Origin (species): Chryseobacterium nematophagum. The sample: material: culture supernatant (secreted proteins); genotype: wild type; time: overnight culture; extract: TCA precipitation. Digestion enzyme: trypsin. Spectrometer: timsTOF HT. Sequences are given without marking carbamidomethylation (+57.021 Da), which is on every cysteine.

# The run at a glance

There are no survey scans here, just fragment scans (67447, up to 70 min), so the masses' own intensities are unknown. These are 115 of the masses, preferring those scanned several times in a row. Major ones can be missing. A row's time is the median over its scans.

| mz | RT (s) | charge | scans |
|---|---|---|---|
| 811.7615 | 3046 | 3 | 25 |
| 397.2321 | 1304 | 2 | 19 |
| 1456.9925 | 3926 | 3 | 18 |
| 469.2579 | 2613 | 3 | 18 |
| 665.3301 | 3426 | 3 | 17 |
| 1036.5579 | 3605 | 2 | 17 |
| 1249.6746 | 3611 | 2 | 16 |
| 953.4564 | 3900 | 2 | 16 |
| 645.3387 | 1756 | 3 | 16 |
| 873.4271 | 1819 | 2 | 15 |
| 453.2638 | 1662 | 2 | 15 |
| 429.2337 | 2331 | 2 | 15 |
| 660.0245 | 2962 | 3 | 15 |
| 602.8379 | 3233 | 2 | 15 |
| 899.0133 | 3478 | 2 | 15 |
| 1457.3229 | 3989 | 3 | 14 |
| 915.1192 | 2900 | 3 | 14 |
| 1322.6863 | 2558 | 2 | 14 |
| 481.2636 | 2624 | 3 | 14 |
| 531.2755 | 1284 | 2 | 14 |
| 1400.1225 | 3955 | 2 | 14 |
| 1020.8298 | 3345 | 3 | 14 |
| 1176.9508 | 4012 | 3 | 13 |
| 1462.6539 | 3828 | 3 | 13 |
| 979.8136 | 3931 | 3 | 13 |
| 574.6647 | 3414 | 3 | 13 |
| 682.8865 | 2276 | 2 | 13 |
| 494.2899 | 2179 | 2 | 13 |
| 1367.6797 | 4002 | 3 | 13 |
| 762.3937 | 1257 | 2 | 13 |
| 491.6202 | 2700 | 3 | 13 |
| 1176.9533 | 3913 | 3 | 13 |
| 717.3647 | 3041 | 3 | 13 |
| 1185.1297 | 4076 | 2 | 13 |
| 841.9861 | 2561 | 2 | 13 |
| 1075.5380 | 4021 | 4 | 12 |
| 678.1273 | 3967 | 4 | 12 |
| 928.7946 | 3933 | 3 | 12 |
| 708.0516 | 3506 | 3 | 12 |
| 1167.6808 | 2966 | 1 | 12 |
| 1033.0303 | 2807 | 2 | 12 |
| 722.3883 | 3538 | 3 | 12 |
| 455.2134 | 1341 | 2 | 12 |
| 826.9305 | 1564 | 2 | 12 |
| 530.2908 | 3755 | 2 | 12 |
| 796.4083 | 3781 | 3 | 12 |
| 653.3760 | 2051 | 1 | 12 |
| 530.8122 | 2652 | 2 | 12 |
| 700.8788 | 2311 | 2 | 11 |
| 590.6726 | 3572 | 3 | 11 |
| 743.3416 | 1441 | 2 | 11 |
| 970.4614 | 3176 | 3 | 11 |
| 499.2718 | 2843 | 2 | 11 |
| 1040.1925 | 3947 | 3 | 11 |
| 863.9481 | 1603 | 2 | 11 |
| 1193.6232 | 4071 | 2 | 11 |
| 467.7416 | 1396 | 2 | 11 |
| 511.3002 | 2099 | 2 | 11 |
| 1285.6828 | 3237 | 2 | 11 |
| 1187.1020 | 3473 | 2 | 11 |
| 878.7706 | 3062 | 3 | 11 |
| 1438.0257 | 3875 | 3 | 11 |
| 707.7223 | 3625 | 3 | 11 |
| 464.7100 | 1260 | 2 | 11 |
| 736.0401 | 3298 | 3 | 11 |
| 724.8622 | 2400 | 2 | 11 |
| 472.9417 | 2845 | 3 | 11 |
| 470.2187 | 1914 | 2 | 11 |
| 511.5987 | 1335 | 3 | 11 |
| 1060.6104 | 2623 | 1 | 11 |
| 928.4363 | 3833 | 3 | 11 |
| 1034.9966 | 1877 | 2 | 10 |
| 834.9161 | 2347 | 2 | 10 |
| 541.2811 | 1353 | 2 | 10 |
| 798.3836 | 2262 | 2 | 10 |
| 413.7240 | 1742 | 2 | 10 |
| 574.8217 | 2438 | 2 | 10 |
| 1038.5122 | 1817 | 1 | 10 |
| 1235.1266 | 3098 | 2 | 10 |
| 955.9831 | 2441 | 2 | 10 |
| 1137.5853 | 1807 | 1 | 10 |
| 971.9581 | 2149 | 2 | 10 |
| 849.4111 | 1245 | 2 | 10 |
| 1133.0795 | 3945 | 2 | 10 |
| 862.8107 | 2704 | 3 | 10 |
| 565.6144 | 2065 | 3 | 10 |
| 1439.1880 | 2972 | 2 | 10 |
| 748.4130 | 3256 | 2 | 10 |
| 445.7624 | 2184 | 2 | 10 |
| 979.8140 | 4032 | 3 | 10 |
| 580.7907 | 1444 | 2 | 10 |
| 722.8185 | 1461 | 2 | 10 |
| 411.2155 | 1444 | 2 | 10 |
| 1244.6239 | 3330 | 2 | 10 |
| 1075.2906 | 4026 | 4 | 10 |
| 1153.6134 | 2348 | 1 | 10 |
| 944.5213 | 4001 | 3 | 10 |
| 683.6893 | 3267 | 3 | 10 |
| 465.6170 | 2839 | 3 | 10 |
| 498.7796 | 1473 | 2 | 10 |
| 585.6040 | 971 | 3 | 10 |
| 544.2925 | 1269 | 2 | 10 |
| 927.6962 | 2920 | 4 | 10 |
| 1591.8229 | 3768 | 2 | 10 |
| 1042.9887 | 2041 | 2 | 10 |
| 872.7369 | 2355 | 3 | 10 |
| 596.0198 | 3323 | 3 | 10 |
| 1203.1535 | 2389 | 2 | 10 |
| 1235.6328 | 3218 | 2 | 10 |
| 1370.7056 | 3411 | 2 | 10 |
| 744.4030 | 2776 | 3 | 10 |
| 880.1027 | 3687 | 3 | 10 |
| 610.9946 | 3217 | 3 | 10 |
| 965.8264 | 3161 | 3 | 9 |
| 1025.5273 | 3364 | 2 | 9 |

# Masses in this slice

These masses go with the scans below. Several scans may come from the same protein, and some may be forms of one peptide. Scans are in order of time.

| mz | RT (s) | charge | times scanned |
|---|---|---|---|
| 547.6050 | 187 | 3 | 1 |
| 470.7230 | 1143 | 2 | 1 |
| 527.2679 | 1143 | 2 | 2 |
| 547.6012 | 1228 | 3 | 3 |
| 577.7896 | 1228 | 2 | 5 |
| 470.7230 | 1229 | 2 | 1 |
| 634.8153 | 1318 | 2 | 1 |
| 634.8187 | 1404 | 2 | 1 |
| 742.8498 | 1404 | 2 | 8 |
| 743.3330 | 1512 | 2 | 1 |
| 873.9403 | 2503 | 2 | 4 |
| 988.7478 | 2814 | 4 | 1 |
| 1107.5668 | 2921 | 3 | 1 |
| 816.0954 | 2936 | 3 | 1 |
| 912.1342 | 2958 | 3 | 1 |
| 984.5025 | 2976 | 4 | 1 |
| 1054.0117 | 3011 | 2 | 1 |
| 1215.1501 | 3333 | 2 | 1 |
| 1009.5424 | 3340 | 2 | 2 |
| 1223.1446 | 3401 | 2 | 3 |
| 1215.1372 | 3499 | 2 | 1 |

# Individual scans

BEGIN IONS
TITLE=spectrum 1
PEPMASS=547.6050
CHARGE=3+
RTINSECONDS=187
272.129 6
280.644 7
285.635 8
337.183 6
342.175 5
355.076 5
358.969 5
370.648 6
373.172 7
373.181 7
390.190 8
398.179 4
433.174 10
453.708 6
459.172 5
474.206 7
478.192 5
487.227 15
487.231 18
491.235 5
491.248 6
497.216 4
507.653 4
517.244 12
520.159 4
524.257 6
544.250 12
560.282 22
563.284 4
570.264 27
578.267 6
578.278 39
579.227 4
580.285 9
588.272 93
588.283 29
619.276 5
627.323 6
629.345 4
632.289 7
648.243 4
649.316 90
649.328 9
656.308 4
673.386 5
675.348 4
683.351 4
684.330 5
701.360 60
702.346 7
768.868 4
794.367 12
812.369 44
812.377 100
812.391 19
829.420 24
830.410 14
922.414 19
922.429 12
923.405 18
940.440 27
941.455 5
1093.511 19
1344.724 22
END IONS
Peaks accounted for:
491.248 y4
578.278 y5
649.316 y6
812.377 y7
940.440 y8
373.181 b3
487.227 b4
588.272 b5
701.360 b6
829.420 b7
373.172 y3-NH3
632.289 y6-NH3
794.367 y7-H2O
398.179 y7-NH3++
922.429 y8-H2O
923.405 y8-NH3
570.264 b5-H2O
285.635 b5-H2O++
683.351 b6-H2O
684.330 b6-NH3
342.175 b6-H2O++
812.391 b7-NH3
560.282 a5
Proposed sequence: RSENTLQYASTNEK - 99%
Source protein: DUF4377 domain-containing protein (D1632_09285, A0A3M7LDV6)

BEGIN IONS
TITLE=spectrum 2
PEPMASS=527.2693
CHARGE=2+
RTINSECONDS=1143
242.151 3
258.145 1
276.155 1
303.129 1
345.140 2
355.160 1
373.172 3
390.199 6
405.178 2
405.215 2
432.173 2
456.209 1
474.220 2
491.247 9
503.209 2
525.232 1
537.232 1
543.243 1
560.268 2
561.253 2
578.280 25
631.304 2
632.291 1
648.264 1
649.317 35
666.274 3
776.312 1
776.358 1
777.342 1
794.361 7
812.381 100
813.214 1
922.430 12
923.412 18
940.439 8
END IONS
Compared with scan 1, this peptide measures about 587.27 Da lighter. The peaks in common include that scan's y4, y5, y6, y7 and y8. Moved by the same mass: that scan's b7 to 242.151 (b2 here).
Peaks accounted for:
276.155 y2
390.199 y3
491.247 y4
578.280 y5
649.317 y6
812.381 y7
940.439 y8
242.151 b2
405.215 b3
258.145 y2-H2O
373.172 y3-NH3
474.220 y4-NH3
560.268 y5-H2O
561.253 y5-NH3
631.304 y6-H2O
632.291 y6-NH3
922.430 y8-H2O
923.412 y8-NH3
303.129 int(STN)
345.140 int(TNE)
432.173 int(STNE)
Proposed sequence: LQYASTNEK - 99%
Source protein: DUF4377 domain-containing protein (D1632_09285, A0A3M7LDV6)

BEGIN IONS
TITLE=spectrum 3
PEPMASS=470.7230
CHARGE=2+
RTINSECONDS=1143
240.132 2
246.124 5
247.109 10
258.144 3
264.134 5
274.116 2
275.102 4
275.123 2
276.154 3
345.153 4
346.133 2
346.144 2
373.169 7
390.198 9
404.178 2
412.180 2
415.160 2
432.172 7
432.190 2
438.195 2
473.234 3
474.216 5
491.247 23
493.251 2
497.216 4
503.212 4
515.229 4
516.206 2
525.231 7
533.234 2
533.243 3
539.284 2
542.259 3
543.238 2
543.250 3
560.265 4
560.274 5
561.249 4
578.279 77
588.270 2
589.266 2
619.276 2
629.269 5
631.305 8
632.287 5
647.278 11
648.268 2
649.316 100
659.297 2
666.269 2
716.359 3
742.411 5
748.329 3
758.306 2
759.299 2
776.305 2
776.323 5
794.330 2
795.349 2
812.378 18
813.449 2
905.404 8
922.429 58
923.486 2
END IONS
Against scan 2, the neutral mass is about 113.09 Da lighter. Shared peaks include scan 2's y2, y3, y4, y5, y6 and y7.
Peaks accounted for:
276.154 y2
390.198 y3
491.247 y4
246.124 y4++
578.279 y5
649.316 y6
812.378 y7
794.330 b7
258.144 y2-H2O
373.169 y3-NH3
473.234 y4-H2O
474.216 y4-NH3
560.265 y5-H2O
561.249 y5-NH3
631.305 y6-H2O
632.287 y6-NH3
795.349 y7-NH3
274.116 b2-H2O
275.102 b2-NH3
345.153 b3-H2O
346.144 b3-NH3
432.190 b4-H2O
533.234 b5-H2O
647.278 b6-H2O
648.268 b6-NH3
776.323 b7-H2O
264.134 a2
432.172 int(STNE)
Proposed sequence: QYASTNEK - 99%
Source protein: DUF4377 domain-containing protein (D1632_09285, A0A3M7LDV6)

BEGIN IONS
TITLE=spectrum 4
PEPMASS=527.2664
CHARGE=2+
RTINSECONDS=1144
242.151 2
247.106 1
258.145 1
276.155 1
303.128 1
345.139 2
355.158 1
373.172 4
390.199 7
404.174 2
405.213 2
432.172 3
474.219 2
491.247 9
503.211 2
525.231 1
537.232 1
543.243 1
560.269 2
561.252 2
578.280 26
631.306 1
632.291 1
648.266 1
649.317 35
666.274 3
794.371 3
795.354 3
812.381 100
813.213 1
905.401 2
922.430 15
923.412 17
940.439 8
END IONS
The same precursor as scan 2 and at about the same time. The peaks in common include scan 2's b3, y2, y3, y4, y5, y6, y7 and y8.
Peaks accounted for:
276.155 y2
390.199 y3
491.247 y4
578.280 y5
649.317 y6
812.381 y7
940.439 y8
242.151 b2
405.213 b3
258.145 y2-H2O
373.172 y3-NH3
474.219 y4-NH3
560.269 y5-H2O
561.252 y5-NH3
631.306 y6-H2O
632.291 y6-NH3
794.371 y7-H2O
795.354 y7-NH3
922.430 y8-H2O
923.412 y8-NH3
345.139 int(TNE)
432.172 int(STNE)
Proposed sequence: LQYASTNEK - 99%
Source protein: DUF4377 domain-containing protein (D1632_09285, A0A3M7LDV6)

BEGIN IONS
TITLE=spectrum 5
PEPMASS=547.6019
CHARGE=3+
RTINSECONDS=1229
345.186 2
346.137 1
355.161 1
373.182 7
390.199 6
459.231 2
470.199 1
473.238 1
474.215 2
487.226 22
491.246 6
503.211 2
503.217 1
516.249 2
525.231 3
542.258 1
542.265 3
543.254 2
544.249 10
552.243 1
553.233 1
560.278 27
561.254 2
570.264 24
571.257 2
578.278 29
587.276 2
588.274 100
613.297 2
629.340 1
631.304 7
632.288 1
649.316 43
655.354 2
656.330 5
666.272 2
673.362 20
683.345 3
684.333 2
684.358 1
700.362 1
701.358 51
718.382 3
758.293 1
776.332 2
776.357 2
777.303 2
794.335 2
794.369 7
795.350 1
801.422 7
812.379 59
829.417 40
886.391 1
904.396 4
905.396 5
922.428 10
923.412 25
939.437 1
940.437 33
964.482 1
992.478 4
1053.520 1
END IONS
The same precursor as scan 1, but 17 min later. The peaks in common include scan 1's b5, b6, b7, y4, y5, y6, y7 and y8.
Peaks accounted for:
390.199 y3
491.246 y4
578.278 y5
649.316 y6
812.379 y7
940.437 y8
1053.520 y9
373.182 b3
487.226 b4
588.274 b5
701.358 b6
829.417 b7
992.478 b8
473.238 y4-H2O
474.215 y4-NH3
561.254 y5-NH3
631.304 y6-H2O
632.288 y6-NH3
794.369 y7-H2O
795.350 y7-NH3
922.428 y8-H2O
923.412 y8-NH3
470.199 b4-NH3
570.264 b5-H2O
683.345 b6-H2O
684.333 b6-NH3
345.186 a3
459.231 a4
560.278 a5
673.362 a6
801.422 a7
964.482 a8
Proposed sequence: RSENTLQYASTNEK - 99%
Source protein: DUF4377 domain-containing protein (D1632_09285, A0A3M7LDV6)

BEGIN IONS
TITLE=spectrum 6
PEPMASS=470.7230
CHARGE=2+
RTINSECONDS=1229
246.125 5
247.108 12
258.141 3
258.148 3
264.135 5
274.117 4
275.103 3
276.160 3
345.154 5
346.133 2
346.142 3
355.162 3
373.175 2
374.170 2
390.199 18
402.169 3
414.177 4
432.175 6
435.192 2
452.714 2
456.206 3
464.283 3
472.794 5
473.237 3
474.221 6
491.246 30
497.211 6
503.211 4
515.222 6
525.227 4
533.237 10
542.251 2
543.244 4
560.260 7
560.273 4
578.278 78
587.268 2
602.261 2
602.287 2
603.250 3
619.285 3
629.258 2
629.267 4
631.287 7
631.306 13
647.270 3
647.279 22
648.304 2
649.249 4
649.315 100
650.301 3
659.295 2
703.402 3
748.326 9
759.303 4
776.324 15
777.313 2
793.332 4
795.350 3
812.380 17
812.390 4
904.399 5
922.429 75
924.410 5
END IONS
The same precursor as scan 3. Recurring here: that scan's y3, y4, y4++, y5, y6 and y7.
Peaks accounted for:
390.199 y3
491.246 y4
246.125 y4++
578.278 y5
649.315 y6
812.380 y7
258.148 y2-H2O
373.175 y3-NH3
473.237 y4-H2O
474.221 y4-NH3
560.273 y5-H2O
631.306 y6-H2O
795.350 y7-NH3
274.117 b2-H2O
275.103 b2-NH3
345.154 b3-H2O
346.142 b3-NH3
533.237 b5-H2O
647.279 b6-H2O
776.324 b7-H2O
777.313 b7-NH3
264.135 a2
374.170 int(ASTN)
432.175 int(STNE)
Proposed sequence: QYASTNEK - 99%
Source protein: DUF4377 domain-containing protein (D1632_09285, A0A3M7LDV6)

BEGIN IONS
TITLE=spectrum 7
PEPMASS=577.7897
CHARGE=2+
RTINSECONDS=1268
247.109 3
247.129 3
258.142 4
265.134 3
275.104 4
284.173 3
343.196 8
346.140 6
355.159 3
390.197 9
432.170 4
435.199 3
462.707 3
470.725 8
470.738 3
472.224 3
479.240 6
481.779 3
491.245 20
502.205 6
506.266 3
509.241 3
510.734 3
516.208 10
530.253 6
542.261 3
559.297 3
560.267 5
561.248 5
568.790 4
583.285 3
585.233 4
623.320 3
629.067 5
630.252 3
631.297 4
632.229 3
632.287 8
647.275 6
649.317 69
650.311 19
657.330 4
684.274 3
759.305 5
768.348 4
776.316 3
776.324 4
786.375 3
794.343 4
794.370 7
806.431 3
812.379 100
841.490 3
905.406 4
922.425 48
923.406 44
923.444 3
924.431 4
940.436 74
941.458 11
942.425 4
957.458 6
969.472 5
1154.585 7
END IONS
Against scan 2, the neutral mass is about 101.04 Da heavier. Shared peaks include that scan's y3, y4, y6, y7 and y8. Moved by the same mass: that scan's b2 to 343.196 (b3 here), b3 to 506.266 (b4 here).
Peaks accounted for:
390.197 y3
491.245 y4
649.317 y6
812.379 y7
940.436 y8
470.725 y8++
343.196 b3
506.266 b4
258.142 y2-H2O
561.248 y5-NH3
631.297 y6-H2O
632.287 y6-NH3
794.370 y7-H2O
922.425 y8-H2O
923.406 y8-NH3
559.297 b5-H2O
560.267 b5-NH3
568.790 prec-H2O++
432.170 int(STNE)
Proposed sequence: TLQYASTNEK - 99%
Source protein: DUF4377 domain-containing protein (D1632_09285, A0A3M7LDV6)

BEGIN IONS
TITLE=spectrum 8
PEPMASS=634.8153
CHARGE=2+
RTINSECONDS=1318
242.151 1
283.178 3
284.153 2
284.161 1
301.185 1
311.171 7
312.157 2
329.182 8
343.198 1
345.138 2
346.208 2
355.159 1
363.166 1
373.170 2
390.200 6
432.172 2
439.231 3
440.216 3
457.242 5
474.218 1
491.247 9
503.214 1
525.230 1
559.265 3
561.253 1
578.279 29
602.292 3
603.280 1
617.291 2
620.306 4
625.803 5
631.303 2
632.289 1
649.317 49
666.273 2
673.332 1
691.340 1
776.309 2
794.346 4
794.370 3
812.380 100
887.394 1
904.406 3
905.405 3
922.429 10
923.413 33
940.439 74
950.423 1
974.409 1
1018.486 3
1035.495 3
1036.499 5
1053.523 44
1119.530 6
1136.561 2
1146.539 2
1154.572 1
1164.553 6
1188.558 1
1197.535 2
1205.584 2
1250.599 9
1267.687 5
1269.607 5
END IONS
Against scan 7, this peptide measures about 114.05 Da heavier. The peaks in common include that scan's y3, y4, y6, y7 and y8. Moved by the same mass: scan 7's b3 to 457.242 (b4 here), b4 to 620.306 (b5 here).
Peaks accounted for:
390.200 y3
491.247 y4
578.279 y5
649.317 y6
812.380 y7
940.439 y8
1053.523 y9
1154.572 y10
329.182 b3
457.242 b4
620.306 b5
691.340 b6
373.170 y3-NH3
474.218 y4-NH3
561.253 y5-NH3
631.303 y6-H2O
632.289 y6-NH3
794.370 y7-H2O
922.429 y8-H2O
923.413 y8-NH3
1036.499 y9-NH3
1136.561 y10-H2O
311.171 b3-H2O
312.157 b3-NH3
439.231 b4-H2O
440.216 b4-NH3
602.292 b5-H2O
603.280 b5-NH3
673.332 b6-H2O
301.185 a3
625.803 prec-H2O++
242.151 int(LQ)
343.198 int(TLQ)
363.166 int(QYA)
432.172 int(STNE)
Proposed sequence: NTLQYASTNEK - 99%
Source protein: DUF4377 domain-containing protein (D1632_09285, A0A3M7LDV6)

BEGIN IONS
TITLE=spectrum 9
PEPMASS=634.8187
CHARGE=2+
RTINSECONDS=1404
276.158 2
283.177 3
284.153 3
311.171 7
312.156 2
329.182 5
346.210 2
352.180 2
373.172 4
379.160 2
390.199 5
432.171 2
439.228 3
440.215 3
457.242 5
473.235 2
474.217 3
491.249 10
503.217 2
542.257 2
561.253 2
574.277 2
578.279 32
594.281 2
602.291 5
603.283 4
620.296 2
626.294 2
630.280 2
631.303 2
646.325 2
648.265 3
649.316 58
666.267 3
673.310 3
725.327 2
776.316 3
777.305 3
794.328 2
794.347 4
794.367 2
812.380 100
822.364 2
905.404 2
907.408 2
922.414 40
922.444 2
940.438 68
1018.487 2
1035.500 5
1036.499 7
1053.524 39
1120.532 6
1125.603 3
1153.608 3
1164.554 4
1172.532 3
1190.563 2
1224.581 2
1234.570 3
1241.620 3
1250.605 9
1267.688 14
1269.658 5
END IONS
The same precursor as scan 8. The peaks in common include that scan's b4, y3, y4, y5, y6, y7, y8 and y9.
Peaks accounted for:
276.158 y2
390.199 y3
491.249 y4
578.279 y5
649.316 y6
812.380 y7
940.438 y8
1053.524 y9
329.182 b3
457.242 b4
373.172 y3-NH3
473.235 y4-H2O
474.217 y4-NH3
561.253 y5-NH3
631.303 y6-H2O
794.367 y7-H2O
1036.499 y9-NH3
311.171 b3-H2O
312.156 b3-NH3
439.228 b4-H2O
440.215 b4-NH3
602.291 b5-H2O
603.283 b5-NH3
626.294 prec-NH3++
432.171 int(STNE)
Proposed sequence: NTLQYASTNEK - 90%
Source protein: DUF4377 domain-containing protein (D1632_09285, A0A3M7LDV6)

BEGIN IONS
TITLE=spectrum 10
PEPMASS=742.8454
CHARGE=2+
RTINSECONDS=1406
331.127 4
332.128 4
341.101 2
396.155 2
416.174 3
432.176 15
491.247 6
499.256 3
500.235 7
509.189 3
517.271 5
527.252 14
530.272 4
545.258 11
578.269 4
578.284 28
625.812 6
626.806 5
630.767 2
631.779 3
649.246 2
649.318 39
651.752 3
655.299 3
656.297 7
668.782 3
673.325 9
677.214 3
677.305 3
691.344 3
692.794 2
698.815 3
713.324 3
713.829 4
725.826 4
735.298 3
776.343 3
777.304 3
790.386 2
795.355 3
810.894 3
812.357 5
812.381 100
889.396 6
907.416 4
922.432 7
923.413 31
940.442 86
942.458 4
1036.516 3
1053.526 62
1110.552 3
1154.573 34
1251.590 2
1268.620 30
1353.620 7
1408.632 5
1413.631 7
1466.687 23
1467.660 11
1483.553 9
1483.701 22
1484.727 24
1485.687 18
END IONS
Relative to scan 5, the neutral mass is about 156.11 Da lighter. Shared peaks include scan 5's y4, y5, y6, y7, y8 and y9. Moved by the same mass: that scan's b4 to 331.127 (b3 here), b5 to 432.176 (b4 here), b6 to 545.258 (b5 here), b7 to 673.325 (b6 here).
Peaks accounted for:
491.247 y4
578.284 y5
649.318 y6
812.381 y7
940.442 y8
1053.526 y9
1154.573 y10
1268.620 y11
331.127 b3
432.176 b4
545.258 b5
673.325 b6
907.416 b8
795.355 y7-NH3
922.432 y8-H2O
923.413 y8-NH3
1251.590 y11-NH3
625.812 y11-H2O++
527.252 b5-H2O
655.299 b6-H2O
656.297 b6-NH3
Proposed sequence: SENTLQYASTNEK - 99%
Source protein: DUF4377 domain-containing protein (D1632_09285, A0A3M7LDV6)

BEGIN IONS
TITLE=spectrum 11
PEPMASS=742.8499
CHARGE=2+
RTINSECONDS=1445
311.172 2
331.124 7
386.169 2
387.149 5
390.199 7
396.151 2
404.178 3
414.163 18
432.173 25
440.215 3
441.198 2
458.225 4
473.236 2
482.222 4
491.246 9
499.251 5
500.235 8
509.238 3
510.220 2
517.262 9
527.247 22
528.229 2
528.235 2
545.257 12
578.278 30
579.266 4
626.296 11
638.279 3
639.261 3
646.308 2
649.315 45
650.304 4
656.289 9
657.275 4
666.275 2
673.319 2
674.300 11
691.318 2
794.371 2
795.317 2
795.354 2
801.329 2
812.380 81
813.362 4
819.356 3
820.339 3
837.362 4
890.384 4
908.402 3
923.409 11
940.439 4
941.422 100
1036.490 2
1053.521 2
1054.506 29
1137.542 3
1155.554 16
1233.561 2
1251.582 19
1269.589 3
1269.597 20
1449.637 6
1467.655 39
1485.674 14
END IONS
The same precursor as scan 10. Shared peaks include that scan's b5, b6, y4, y5, y6, y7, y8 and y9.
Peaks accounted for:
390.199 y3
491.246 y4
578.278 y5
649.315 y6
812.380 y7
940.439 y8
1053.521 y9
331.124 b3
432.173 b4
545.257 b5
673.319 b6
473.236 y4-H2O
794.371 y7-H2O
795.354 y7-NH3
923.409 y8-NH3
1036.490 y9-NH3
1137.542 y10-NH3
1251.582 y11-NH3
626.296 y11-NH3++
414.163 b4-H2O
527.247 b5-H2O
528.229 b5-NH3
656.289 b6-NH3
819.356 b7-NH3
890.384 b8-NH3
404.178 a4
517.262 a5
458.225 int(ENTL)
Proposed sequence: SENTLQYASTNEK - 99%
Source protein: DUF4377 domain-containing protein (D1632_09285, A0A3M7LDV6)

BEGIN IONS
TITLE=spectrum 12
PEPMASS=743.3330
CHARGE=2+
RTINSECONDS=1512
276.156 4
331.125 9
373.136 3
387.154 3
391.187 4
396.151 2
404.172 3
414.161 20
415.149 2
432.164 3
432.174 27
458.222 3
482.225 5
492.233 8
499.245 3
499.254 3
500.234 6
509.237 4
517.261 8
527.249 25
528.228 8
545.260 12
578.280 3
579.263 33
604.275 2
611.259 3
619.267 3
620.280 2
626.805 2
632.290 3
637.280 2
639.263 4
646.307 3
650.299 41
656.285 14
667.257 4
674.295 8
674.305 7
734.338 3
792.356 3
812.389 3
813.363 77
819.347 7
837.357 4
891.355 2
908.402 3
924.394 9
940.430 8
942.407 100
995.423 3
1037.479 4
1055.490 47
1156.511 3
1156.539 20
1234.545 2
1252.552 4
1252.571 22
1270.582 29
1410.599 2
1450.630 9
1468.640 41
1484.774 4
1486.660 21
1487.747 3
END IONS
Against scan 11, the neutral mass is about 0.97 Da heavier. The peaks in common include scan 11's b3, b4 and b5. Shifted by that mass: scan 11's y7 to 813.363.
Peaks accounted for:
276.156 y2
391.187 y3
492.233 y4
579.263 y5
650.299 y6
813.363 y7
578.280 y10++
331.125 b3
432.174 b4
545.260 b5
632.290 y6-H2O
924.394 y8-NH3
1037.479 y9-NH3
1252.571 y11-NH3
414.161 b4-H2O
415.149 b4-NH3
527.249 b5-H2O
528.228 b5-NH3
656.285 b6-NH3
819.347 b7-NH3
517.261 a5
734.338 prec-H2O++
458.222 int(ENTL)
Proposed sequence: SENTLQYASTN[Deamidated]EK - 90%
Source protein: DUF4377 domain-containing protein (D1632_09285, A0A3M7LDV6)

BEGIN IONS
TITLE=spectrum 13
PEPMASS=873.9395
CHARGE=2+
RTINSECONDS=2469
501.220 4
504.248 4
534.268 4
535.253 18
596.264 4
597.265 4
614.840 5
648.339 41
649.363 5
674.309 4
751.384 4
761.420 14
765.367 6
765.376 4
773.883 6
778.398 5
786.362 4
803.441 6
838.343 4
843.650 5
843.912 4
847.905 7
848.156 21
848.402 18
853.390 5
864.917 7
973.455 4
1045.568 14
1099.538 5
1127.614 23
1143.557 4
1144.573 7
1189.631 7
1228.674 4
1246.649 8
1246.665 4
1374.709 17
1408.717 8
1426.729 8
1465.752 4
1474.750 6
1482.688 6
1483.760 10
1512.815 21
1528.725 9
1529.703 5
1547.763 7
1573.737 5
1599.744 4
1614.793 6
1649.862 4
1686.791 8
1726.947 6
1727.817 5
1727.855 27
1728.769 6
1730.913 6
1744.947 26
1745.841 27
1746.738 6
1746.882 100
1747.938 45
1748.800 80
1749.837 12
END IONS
Peaks accounted for:
535.253 y4
648.339 y5
761.420 y6
1045.568 y9
1189.631 y11
1246.649 y12
1374.709 y13
773.883 y15++
501.220 b5
1099.538 b12
1528.725 y15-H2O
1529.703 y15-NH3
765.367 y15-NH3++
597.265 b7-H2O
864.917 prec-H2O++
1746.882 prec
Proposed sequence: SLGDQGGSGNLIICEVK - 99%
Source protein: Flavin reductase family protein (D1631_15145, A0A3M7TJH5)

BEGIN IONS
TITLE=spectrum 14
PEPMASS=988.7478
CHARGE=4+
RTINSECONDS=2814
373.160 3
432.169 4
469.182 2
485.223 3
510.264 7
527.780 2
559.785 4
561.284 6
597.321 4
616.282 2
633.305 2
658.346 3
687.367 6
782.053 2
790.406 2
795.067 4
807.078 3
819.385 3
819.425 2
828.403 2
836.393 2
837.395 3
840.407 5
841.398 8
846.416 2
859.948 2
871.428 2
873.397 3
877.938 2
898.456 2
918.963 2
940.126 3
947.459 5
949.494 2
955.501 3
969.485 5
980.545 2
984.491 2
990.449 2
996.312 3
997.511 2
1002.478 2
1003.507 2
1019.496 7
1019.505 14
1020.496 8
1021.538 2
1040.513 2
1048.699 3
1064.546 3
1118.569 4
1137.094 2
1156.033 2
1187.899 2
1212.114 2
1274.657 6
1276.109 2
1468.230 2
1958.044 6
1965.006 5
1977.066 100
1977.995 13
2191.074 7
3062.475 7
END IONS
Peaks accounted for:
1019.505 y8
510.264 y8++
1118.569 y9
559.785 y9++
1274.657 y11
687.367 y12++
432.169 b4
841.398 b15++
947.459 b17++
1965.006 b18
955.501 y8-CH4SO
1002.478 y8-NH3
984.491 prec-NH3++++
Proposed sequence: SENTLQ[Deamidated]YASTNEKTLIVAPQTAGCVGVVPM[Oxidation]QCLQVK - 30%; or SENTLQYASTN[Deamidated]EKTLIVAPQTAGCVGVVPM[Oxidation]QCLQVK - 25%; or something unlisted - 45%
Source protein: DUF4377 domain-containing protein (D1632_09285, A0A3M7LDV6), if the peptide is right

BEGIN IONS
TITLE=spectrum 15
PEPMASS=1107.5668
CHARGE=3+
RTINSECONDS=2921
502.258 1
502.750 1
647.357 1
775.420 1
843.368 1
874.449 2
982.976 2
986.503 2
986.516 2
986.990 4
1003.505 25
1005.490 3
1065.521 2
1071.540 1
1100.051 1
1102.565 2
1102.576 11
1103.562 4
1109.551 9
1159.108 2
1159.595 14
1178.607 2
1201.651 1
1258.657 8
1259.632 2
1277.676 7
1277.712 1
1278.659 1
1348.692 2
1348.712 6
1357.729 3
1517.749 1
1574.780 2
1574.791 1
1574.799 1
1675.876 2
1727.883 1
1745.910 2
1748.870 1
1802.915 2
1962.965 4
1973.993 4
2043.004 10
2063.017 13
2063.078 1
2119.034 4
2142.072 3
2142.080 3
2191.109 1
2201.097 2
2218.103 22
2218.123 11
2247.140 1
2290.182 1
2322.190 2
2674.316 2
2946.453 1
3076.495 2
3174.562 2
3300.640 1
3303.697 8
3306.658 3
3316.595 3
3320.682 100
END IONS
Peaks accounted for:
647.357 y5
775.420 y6
1003.505 y8
502.258 y8++
1102.576 y9
1201.651 y10
1258.657 y11
1357.729 y12
1517.749 y13
1574.780 y14
1574.799 b15
1675.876 b16
2063.017 b20
1159.595 b23++
2674.316 b26
3174.562 b30
2201.097 b22-H2O
3320.682 prec
Proposed sequence: QYASANEKTLIVGAQTAGCVGVVPMQCLQVK - 90%
Source protein: a variant or close relative of DUF4377 domain-containing protein (D1632_09285, A0A3M7LDV6)

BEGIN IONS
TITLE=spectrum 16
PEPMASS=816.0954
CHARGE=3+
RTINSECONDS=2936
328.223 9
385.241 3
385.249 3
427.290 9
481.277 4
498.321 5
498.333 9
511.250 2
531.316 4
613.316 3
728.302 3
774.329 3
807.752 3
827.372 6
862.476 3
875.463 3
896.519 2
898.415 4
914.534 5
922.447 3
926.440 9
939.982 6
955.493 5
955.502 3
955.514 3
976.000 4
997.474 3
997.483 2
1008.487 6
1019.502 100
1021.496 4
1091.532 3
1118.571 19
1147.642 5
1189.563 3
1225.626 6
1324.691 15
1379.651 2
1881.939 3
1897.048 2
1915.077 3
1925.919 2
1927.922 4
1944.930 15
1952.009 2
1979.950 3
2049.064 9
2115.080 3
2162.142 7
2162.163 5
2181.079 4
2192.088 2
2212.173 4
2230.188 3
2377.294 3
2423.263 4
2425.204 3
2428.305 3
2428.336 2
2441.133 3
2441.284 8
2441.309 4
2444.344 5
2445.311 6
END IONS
Peaks accounted for:
922.447 y7
1019.502 y8
1118.571 y9
328.223 b3
427.290 b4
955.502 y8-CH4SO
1944.930 y18-NH3
774.329 int(PM[Oxidation]QCLQ)
Proposed sequence: TLIVGAQTAGCVGVVPM[Oxidation]QCLQVK via the M+1 peak - 55%; or something unlisted - 45%
Source protein: a variant or close relative of DUF4377 domain-containing protein (D1632_09285, A0A3M7LDV6), if the peptide is right

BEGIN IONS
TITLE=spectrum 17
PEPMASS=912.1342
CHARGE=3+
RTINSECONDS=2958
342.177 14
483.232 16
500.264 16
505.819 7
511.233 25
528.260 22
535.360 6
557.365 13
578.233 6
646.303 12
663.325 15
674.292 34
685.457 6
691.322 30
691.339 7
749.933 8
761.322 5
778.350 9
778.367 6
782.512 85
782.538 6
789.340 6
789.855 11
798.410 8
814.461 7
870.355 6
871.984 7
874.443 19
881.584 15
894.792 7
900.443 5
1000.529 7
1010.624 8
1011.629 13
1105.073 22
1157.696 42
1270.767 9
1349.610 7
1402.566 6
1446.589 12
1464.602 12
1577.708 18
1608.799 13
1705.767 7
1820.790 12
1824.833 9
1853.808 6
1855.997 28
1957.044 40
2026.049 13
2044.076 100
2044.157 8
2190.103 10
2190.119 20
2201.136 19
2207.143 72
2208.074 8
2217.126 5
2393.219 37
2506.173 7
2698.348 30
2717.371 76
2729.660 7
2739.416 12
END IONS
Peaks accounted for:
557.365 y5
685.457 y6
782.512 y7
881.584 y8
1010.624 y9
505.819 y9++
1157.696 y10
1270.767 y11
749.933 y13++
814.461 y14++
1855.997 y16
1957.044 y17
2044.076 y18
2207.143 y19
2393.219 y20
874.443 y23+++
342.177 b4
528.260 b5
691.322 b6
778.350 b7
1464.602 b13
1577.708 b14
1853.808 b16
2026.049 y18-H2O
2190.103 y19-NH3
511.233 b5-NH3
674.292 b6-NH3
761.322 b7-NH3
1446.589 b13-H2O
500.264 a5
663.325 a6
535.360 int(PKPLV)
Proposed sequence: LGGNWYSTNNENNLFEVPKPLVTK - 99%
Source protein: Flavin reductase family protein (D1631_15145, A0A3M7TJH5)

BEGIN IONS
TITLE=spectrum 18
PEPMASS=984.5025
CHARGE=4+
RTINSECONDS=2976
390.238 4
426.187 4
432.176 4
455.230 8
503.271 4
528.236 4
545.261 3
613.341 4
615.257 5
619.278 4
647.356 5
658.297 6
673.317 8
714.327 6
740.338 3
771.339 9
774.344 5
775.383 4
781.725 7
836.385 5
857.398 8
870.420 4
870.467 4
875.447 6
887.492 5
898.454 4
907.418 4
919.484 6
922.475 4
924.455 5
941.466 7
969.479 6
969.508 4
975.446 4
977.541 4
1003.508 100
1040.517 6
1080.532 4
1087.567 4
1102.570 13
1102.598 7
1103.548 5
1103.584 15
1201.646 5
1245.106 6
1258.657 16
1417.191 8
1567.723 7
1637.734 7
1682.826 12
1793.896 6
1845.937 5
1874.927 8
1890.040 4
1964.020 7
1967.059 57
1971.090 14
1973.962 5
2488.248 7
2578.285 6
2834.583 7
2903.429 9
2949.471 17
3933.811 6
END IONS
Against scan 11, this peptide measures about 2450.30 Da heavier. Recurring here: that scan's b4, b5 and b6.
Peaks accounted for:
647.356 y5
1003.508 y8
1102.570 y9
1201.646 y10
1258.657 y11
1874.927 y17
432.176 b4
545.261 b5
673.317 b6
836.385 b7
907.418 b8
1567.723 b14
1793.896 b16
1964.020 b18
2578.285 b24
1417.191 b27++
528.236 b5-NH3
615.257 int(PQTAGC)
Proposed sequence: SENTLQYASTNEKTLIVAPQTAGCVGVVPMQCLQVK - 90%
Source protein: DUF4377 domain-containing protein (D1632_09285, A0A3M7LDV6)

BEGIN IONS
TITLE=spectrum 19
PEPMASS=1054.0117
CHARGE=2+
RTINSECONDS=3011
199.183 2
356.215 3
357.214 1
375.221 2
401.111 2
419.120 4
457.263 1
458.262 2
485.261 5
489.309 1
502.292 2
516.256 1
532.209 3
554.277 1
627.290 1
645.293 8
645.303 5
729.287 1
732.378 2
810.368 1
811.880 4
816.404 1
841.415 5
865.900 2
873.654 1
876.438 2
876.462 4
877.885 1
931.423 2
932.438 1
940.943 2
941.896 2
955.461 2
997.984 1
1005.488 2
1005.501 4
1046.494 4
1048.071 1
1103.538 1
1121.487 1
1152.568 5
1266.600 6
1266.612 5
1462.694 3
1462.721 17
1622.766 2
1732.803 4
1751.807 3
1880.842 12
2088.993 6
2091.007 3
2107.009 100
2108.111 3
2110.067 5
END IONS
Peaks accounted for:
375.221 y3
876.438 y7
1005.488 y8
1152.568 y9
1266.600 y10
1462.721 y12
1622.766 y13
811.880 y13++
1751.807 y14
1880.842 y15
940.943 y15++
356.215 b3
485.261 b4
645.293 b5
841.415 b7
955.461 b8
1732.803 b14
357.214 y3-H2O
627.290 b5-H2O
199.183 a2
457.263 a4
2107.009 prec
401.111 int(EEC-H2O)
419.120 int(EEC)
532.209 int(IEEC)
Proposed sequence: LIEECPVNFECEVLEVK - 99%
Source protein: Flavin reductase family protein (D1631_15145, A0A3M7TJH5)

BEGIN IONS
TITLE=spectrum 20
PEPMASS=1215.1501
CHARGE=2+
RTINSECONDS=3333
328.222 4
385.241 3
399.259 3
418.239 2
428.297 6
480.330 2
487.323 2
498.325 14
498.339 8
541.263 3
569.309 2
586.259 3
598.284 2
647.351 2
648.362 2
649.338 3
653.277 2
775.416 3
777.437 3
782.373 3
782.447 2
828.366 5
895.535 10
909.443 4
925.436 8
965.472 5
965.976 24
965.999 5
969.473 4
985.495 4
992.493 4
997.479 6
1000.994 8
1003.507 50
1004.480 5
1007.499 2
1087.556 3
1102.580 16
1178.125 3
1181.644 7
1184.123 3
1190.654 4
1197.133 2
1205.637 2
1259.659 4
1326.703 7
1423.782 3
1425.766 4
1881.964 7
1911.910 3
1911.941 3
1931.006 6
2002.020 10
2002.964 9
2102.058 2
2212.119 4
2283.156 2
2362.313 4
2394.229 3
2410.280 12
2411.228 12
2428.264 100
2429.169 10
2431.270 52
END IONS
Compared with scan 15, the neutral mass is about 891.39 Da lighter. Recurring here: scan 15's y5, y6, y8 and y9. Shifted by that mass: that scan's b30 to 2283.156 (b22 here).
Peaks accounted for:
487.323 y4
647.351 y5
775.416 y6
1003.507 y8
1102.580 y9
2002.964 y19
2102.058 y20
328.222 b3
2283.156 b22
Proposed sequence: TLIVGAQTAGCVGVVPMQCLQVK - 90%
Source protein: a variant or close relative of DUF4377 domain-containing protein (D1632_09285, A0A3M7LDV6)

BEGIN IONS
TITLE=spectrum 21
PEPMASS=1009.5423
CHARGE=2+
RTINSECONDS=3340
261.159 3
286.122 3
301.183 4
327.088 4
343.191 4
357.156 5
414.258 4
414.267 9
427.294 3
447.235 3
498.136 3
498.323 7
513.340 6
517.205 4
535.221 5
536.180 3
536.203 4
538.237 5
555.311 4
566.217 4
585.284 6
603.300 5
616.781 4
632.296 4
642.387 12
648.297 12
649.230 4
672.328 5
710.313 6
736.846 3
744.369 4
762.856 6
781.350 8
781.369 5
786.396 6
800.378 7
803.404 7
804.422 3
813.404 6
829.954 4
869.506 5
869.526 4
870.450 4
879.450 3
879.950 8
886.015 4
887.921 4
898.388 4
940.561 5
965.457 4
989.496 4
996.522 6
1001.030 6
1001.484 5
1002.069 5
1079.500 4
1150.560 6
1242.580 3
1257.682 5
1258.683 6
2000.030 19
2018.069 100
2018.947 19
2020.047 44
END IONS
Peaks accounted for:
301.183 y3
414.267 y4
513.340 y5
642.387 y6
869.506 y8
940.561 y9
1257.682 y12
879.450 y17++
261.159 b2
648.297 b6
965.457 b9
870.450 y17-H2O++
744.369 b7-NH3
800.378 b8-H2O
1001.030 prec-NH3++
2018.069 prec
1258.683 y12 M+1
Proposed sequence: IFTGNDLGM[Oxidation]LANIEVIPGK - 50%; or IFTGNDLGM[Oxidation]LANIEVLPGK - 50%
Source protein: Flavin reductase family protein (D1631_15145, A0A3M7TJH5)

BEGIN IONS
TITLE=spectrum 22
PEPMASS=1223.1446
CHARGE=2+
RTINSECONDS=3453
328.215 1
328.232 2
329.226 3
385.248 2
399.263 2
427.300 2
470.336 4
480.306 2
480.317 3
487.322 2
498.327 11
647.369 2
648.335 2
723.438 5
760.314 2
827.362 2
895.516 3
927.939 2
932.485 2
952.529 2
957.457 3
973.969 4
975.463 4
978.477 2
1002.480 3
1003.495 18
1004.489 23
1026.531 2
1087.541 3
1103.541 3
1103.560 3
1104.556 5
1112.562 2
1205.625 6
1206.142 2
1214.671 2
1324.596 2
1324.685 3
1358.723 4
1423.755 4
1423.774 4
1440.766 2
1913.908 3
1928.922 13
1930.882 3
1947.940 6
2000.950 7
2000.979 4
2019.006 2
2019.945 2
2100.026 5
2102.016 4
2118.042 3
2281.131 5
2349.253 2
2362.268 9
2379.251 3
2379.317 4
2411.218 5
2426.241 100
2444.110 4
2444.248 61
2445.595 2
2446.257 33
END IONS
Peaks accounted for:
487.322 y4
1947.940 y18
2118.042 y20
498.327 b5
1002.480 y8-NH3
2000.979 y19-H2O
2100.026 y20-H2O
480.317 b5-H2O
2281.131 b22-H2O
470.336 a5
Proposed sequence: TLIVAGQTAGCVGVVPM[Oxidation]QCLQVK - 40%; or TLIVGAQTAGCVGVVPM[Oxidation]QCLQVK - 20%; or something unlisted - 40%

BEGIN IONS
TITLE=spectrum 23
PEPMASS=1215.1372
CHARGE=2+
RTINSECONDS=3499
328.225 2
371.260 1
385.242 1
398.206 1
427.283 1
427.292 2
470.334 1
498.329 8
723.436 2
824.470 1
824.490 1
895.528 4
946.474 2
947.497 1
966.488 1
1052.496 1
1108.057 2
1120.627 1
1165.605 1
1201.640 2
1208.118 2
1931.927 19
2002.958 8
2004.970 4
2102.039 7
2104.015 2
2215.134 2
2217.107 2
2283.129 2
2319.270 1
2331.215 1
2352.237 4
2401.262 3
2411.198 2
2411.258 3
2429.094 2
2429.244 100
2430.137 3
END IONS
The same precursor as scan 20, but 3 min later. Recurring here: scan 20's b3, b22, y19 and y20.
Peaks accounted for:
1201.640 y10
2002.958 y19
2102.039 y20
2215.134 y21
1108.057 y21++
328.225 b3
427.292 b4
2283.129 b22
2429.244 prec
Proposed sequence: TLIVGAQTAGCVGVVPMQCLQVK - 55%; or something unlisted - 45%
Source protein: a variant or close relative of DUF4377 domain-containing protein (D1632_09285, A0A3M7LDV6), if the peptide is right

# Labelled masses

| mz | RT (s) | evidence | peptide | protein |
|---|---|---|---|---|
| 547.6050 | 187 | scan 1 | RSENTLQYASTNEK | DUF4377 domain-containing protein (A0A3M7LDV6) |
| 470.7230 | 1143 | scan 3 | QYASTNEK | DUF4377 domain-containing protein (A0A3M7LDV6) |
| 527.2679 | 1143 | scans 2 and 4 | LQYASTNEK | DUF4377 domain-containing protein (A0A3M7LDV6) |
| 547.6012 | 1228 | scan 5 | RSENTLQYASTNEK | DUF4377 domain-containing protein (A0A3M7LDV6) |
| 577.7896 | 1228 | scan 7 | TLQYASTNEK | DUF4377 domain-containing protein (A0A3M7LDV6) |
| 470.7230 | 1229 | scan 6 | QYASTNEK | DUF4377 domain-containing protein (A0A3M7LDV6) |
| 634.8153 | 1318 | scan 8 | NTLQYASTNEK | DUF4377 domain-containing protein (A0A3M7LDV6) |
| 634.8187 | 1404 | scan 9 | NTLQYASTNEK | DUF4377 domain-containing protein (A0A3M7LDV6) |
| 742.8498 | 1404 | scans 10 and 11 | SENTLQYASTNEK | DUF4377 domain-containing protein (A0A3M7LDV6) |
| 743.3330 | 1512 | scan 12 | SENTLQYASTN[Deamidated]EK | DUF4377 domain-containing protein (A0A3M7LDV6) |
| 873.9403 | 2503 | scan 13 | SLGDQGGSGNLIICEVK | Flavin reductase family protein (A0A3M7TJH5) |
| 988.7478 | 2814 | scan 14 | SENTLQ[Deamidated]YASTNEKTLIVAPQTAGCVGVVPM[Oxidation]QCLQVK (only a guess) | DUF4377 domain-containing protein (A0A3M7LDV6), if the peptide is right |
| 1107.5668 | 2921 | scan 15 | QYASANEKTLIVGAQTAGCVGVVPMQCLQVK | a variant or close relative of DUF4377 domain-containing protein (A0A3M7LDV6) |
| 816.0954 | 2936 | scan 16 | TLIVGAQTAGCVGVVPM[Oxidation]QCLQVK via the M+1 peak (uncertain) | a variant or close relative of DUF4377 domain-containing protein (A0A3M7LDV6), if the peptide is right |
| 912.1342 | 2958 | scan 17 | LGGNWYSTNNENNLFEVPKPLVTK | Flavin reductase family protein (A0A3M7TJH5) |
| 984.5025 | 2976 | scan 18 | SENTLQYASTNEKTLIVAPQTAGCVGVVPMQCLQVK | DUF4377 domain-containing protein (A0A3M7LDV6) |
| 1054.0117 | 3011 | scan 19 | LIEECPVNFECEVLEVK | Flavin reductase family protein (A0A3M7TJH5) |
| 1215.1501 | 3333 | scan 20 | TLIVGAQTAGCVGVVPMQCLQVK | a variant or close relative of DUF4377 domain-containing protein (A0A3M7LDV6) |
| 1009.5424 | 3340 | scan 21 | IFTGNDLGM[Oxidation]LANIEVIPGK (I or L uncertain) | Flavin reductase family protein (A0A3M7TJH5) |
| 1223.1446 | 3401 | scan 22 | TLIVAGQTAGCVGVVPM[Oxidation]QCLQVK (only a guess) | - |
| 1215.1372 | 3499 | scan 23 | TLIVGAQTAGCVGVVPMQCLQVK (uncertain) | a variant or close relative of DUF4377 domain-containing protein (A0A3M7LDV6), if the peptide is right |

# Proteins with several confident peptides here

- Scans 1, 2, 3, 4, 5, 6, 7, 8, 9, 10, 11, 12, 15, 18 and 20: 9 peptides of DUF4377 domain-containing protein (D1632_09285, A0A3M7LDV6) or of its close relatives. Scans 14, 16 and 23 may belong here too.
- Scans 13, 17, 19 and 21: 4 peptides of Flavin reductase family protein (D1631_15145, A0A3M7TJH5). These scans cover residues 127-160, 186-209 and 225-243 of its 274 residues.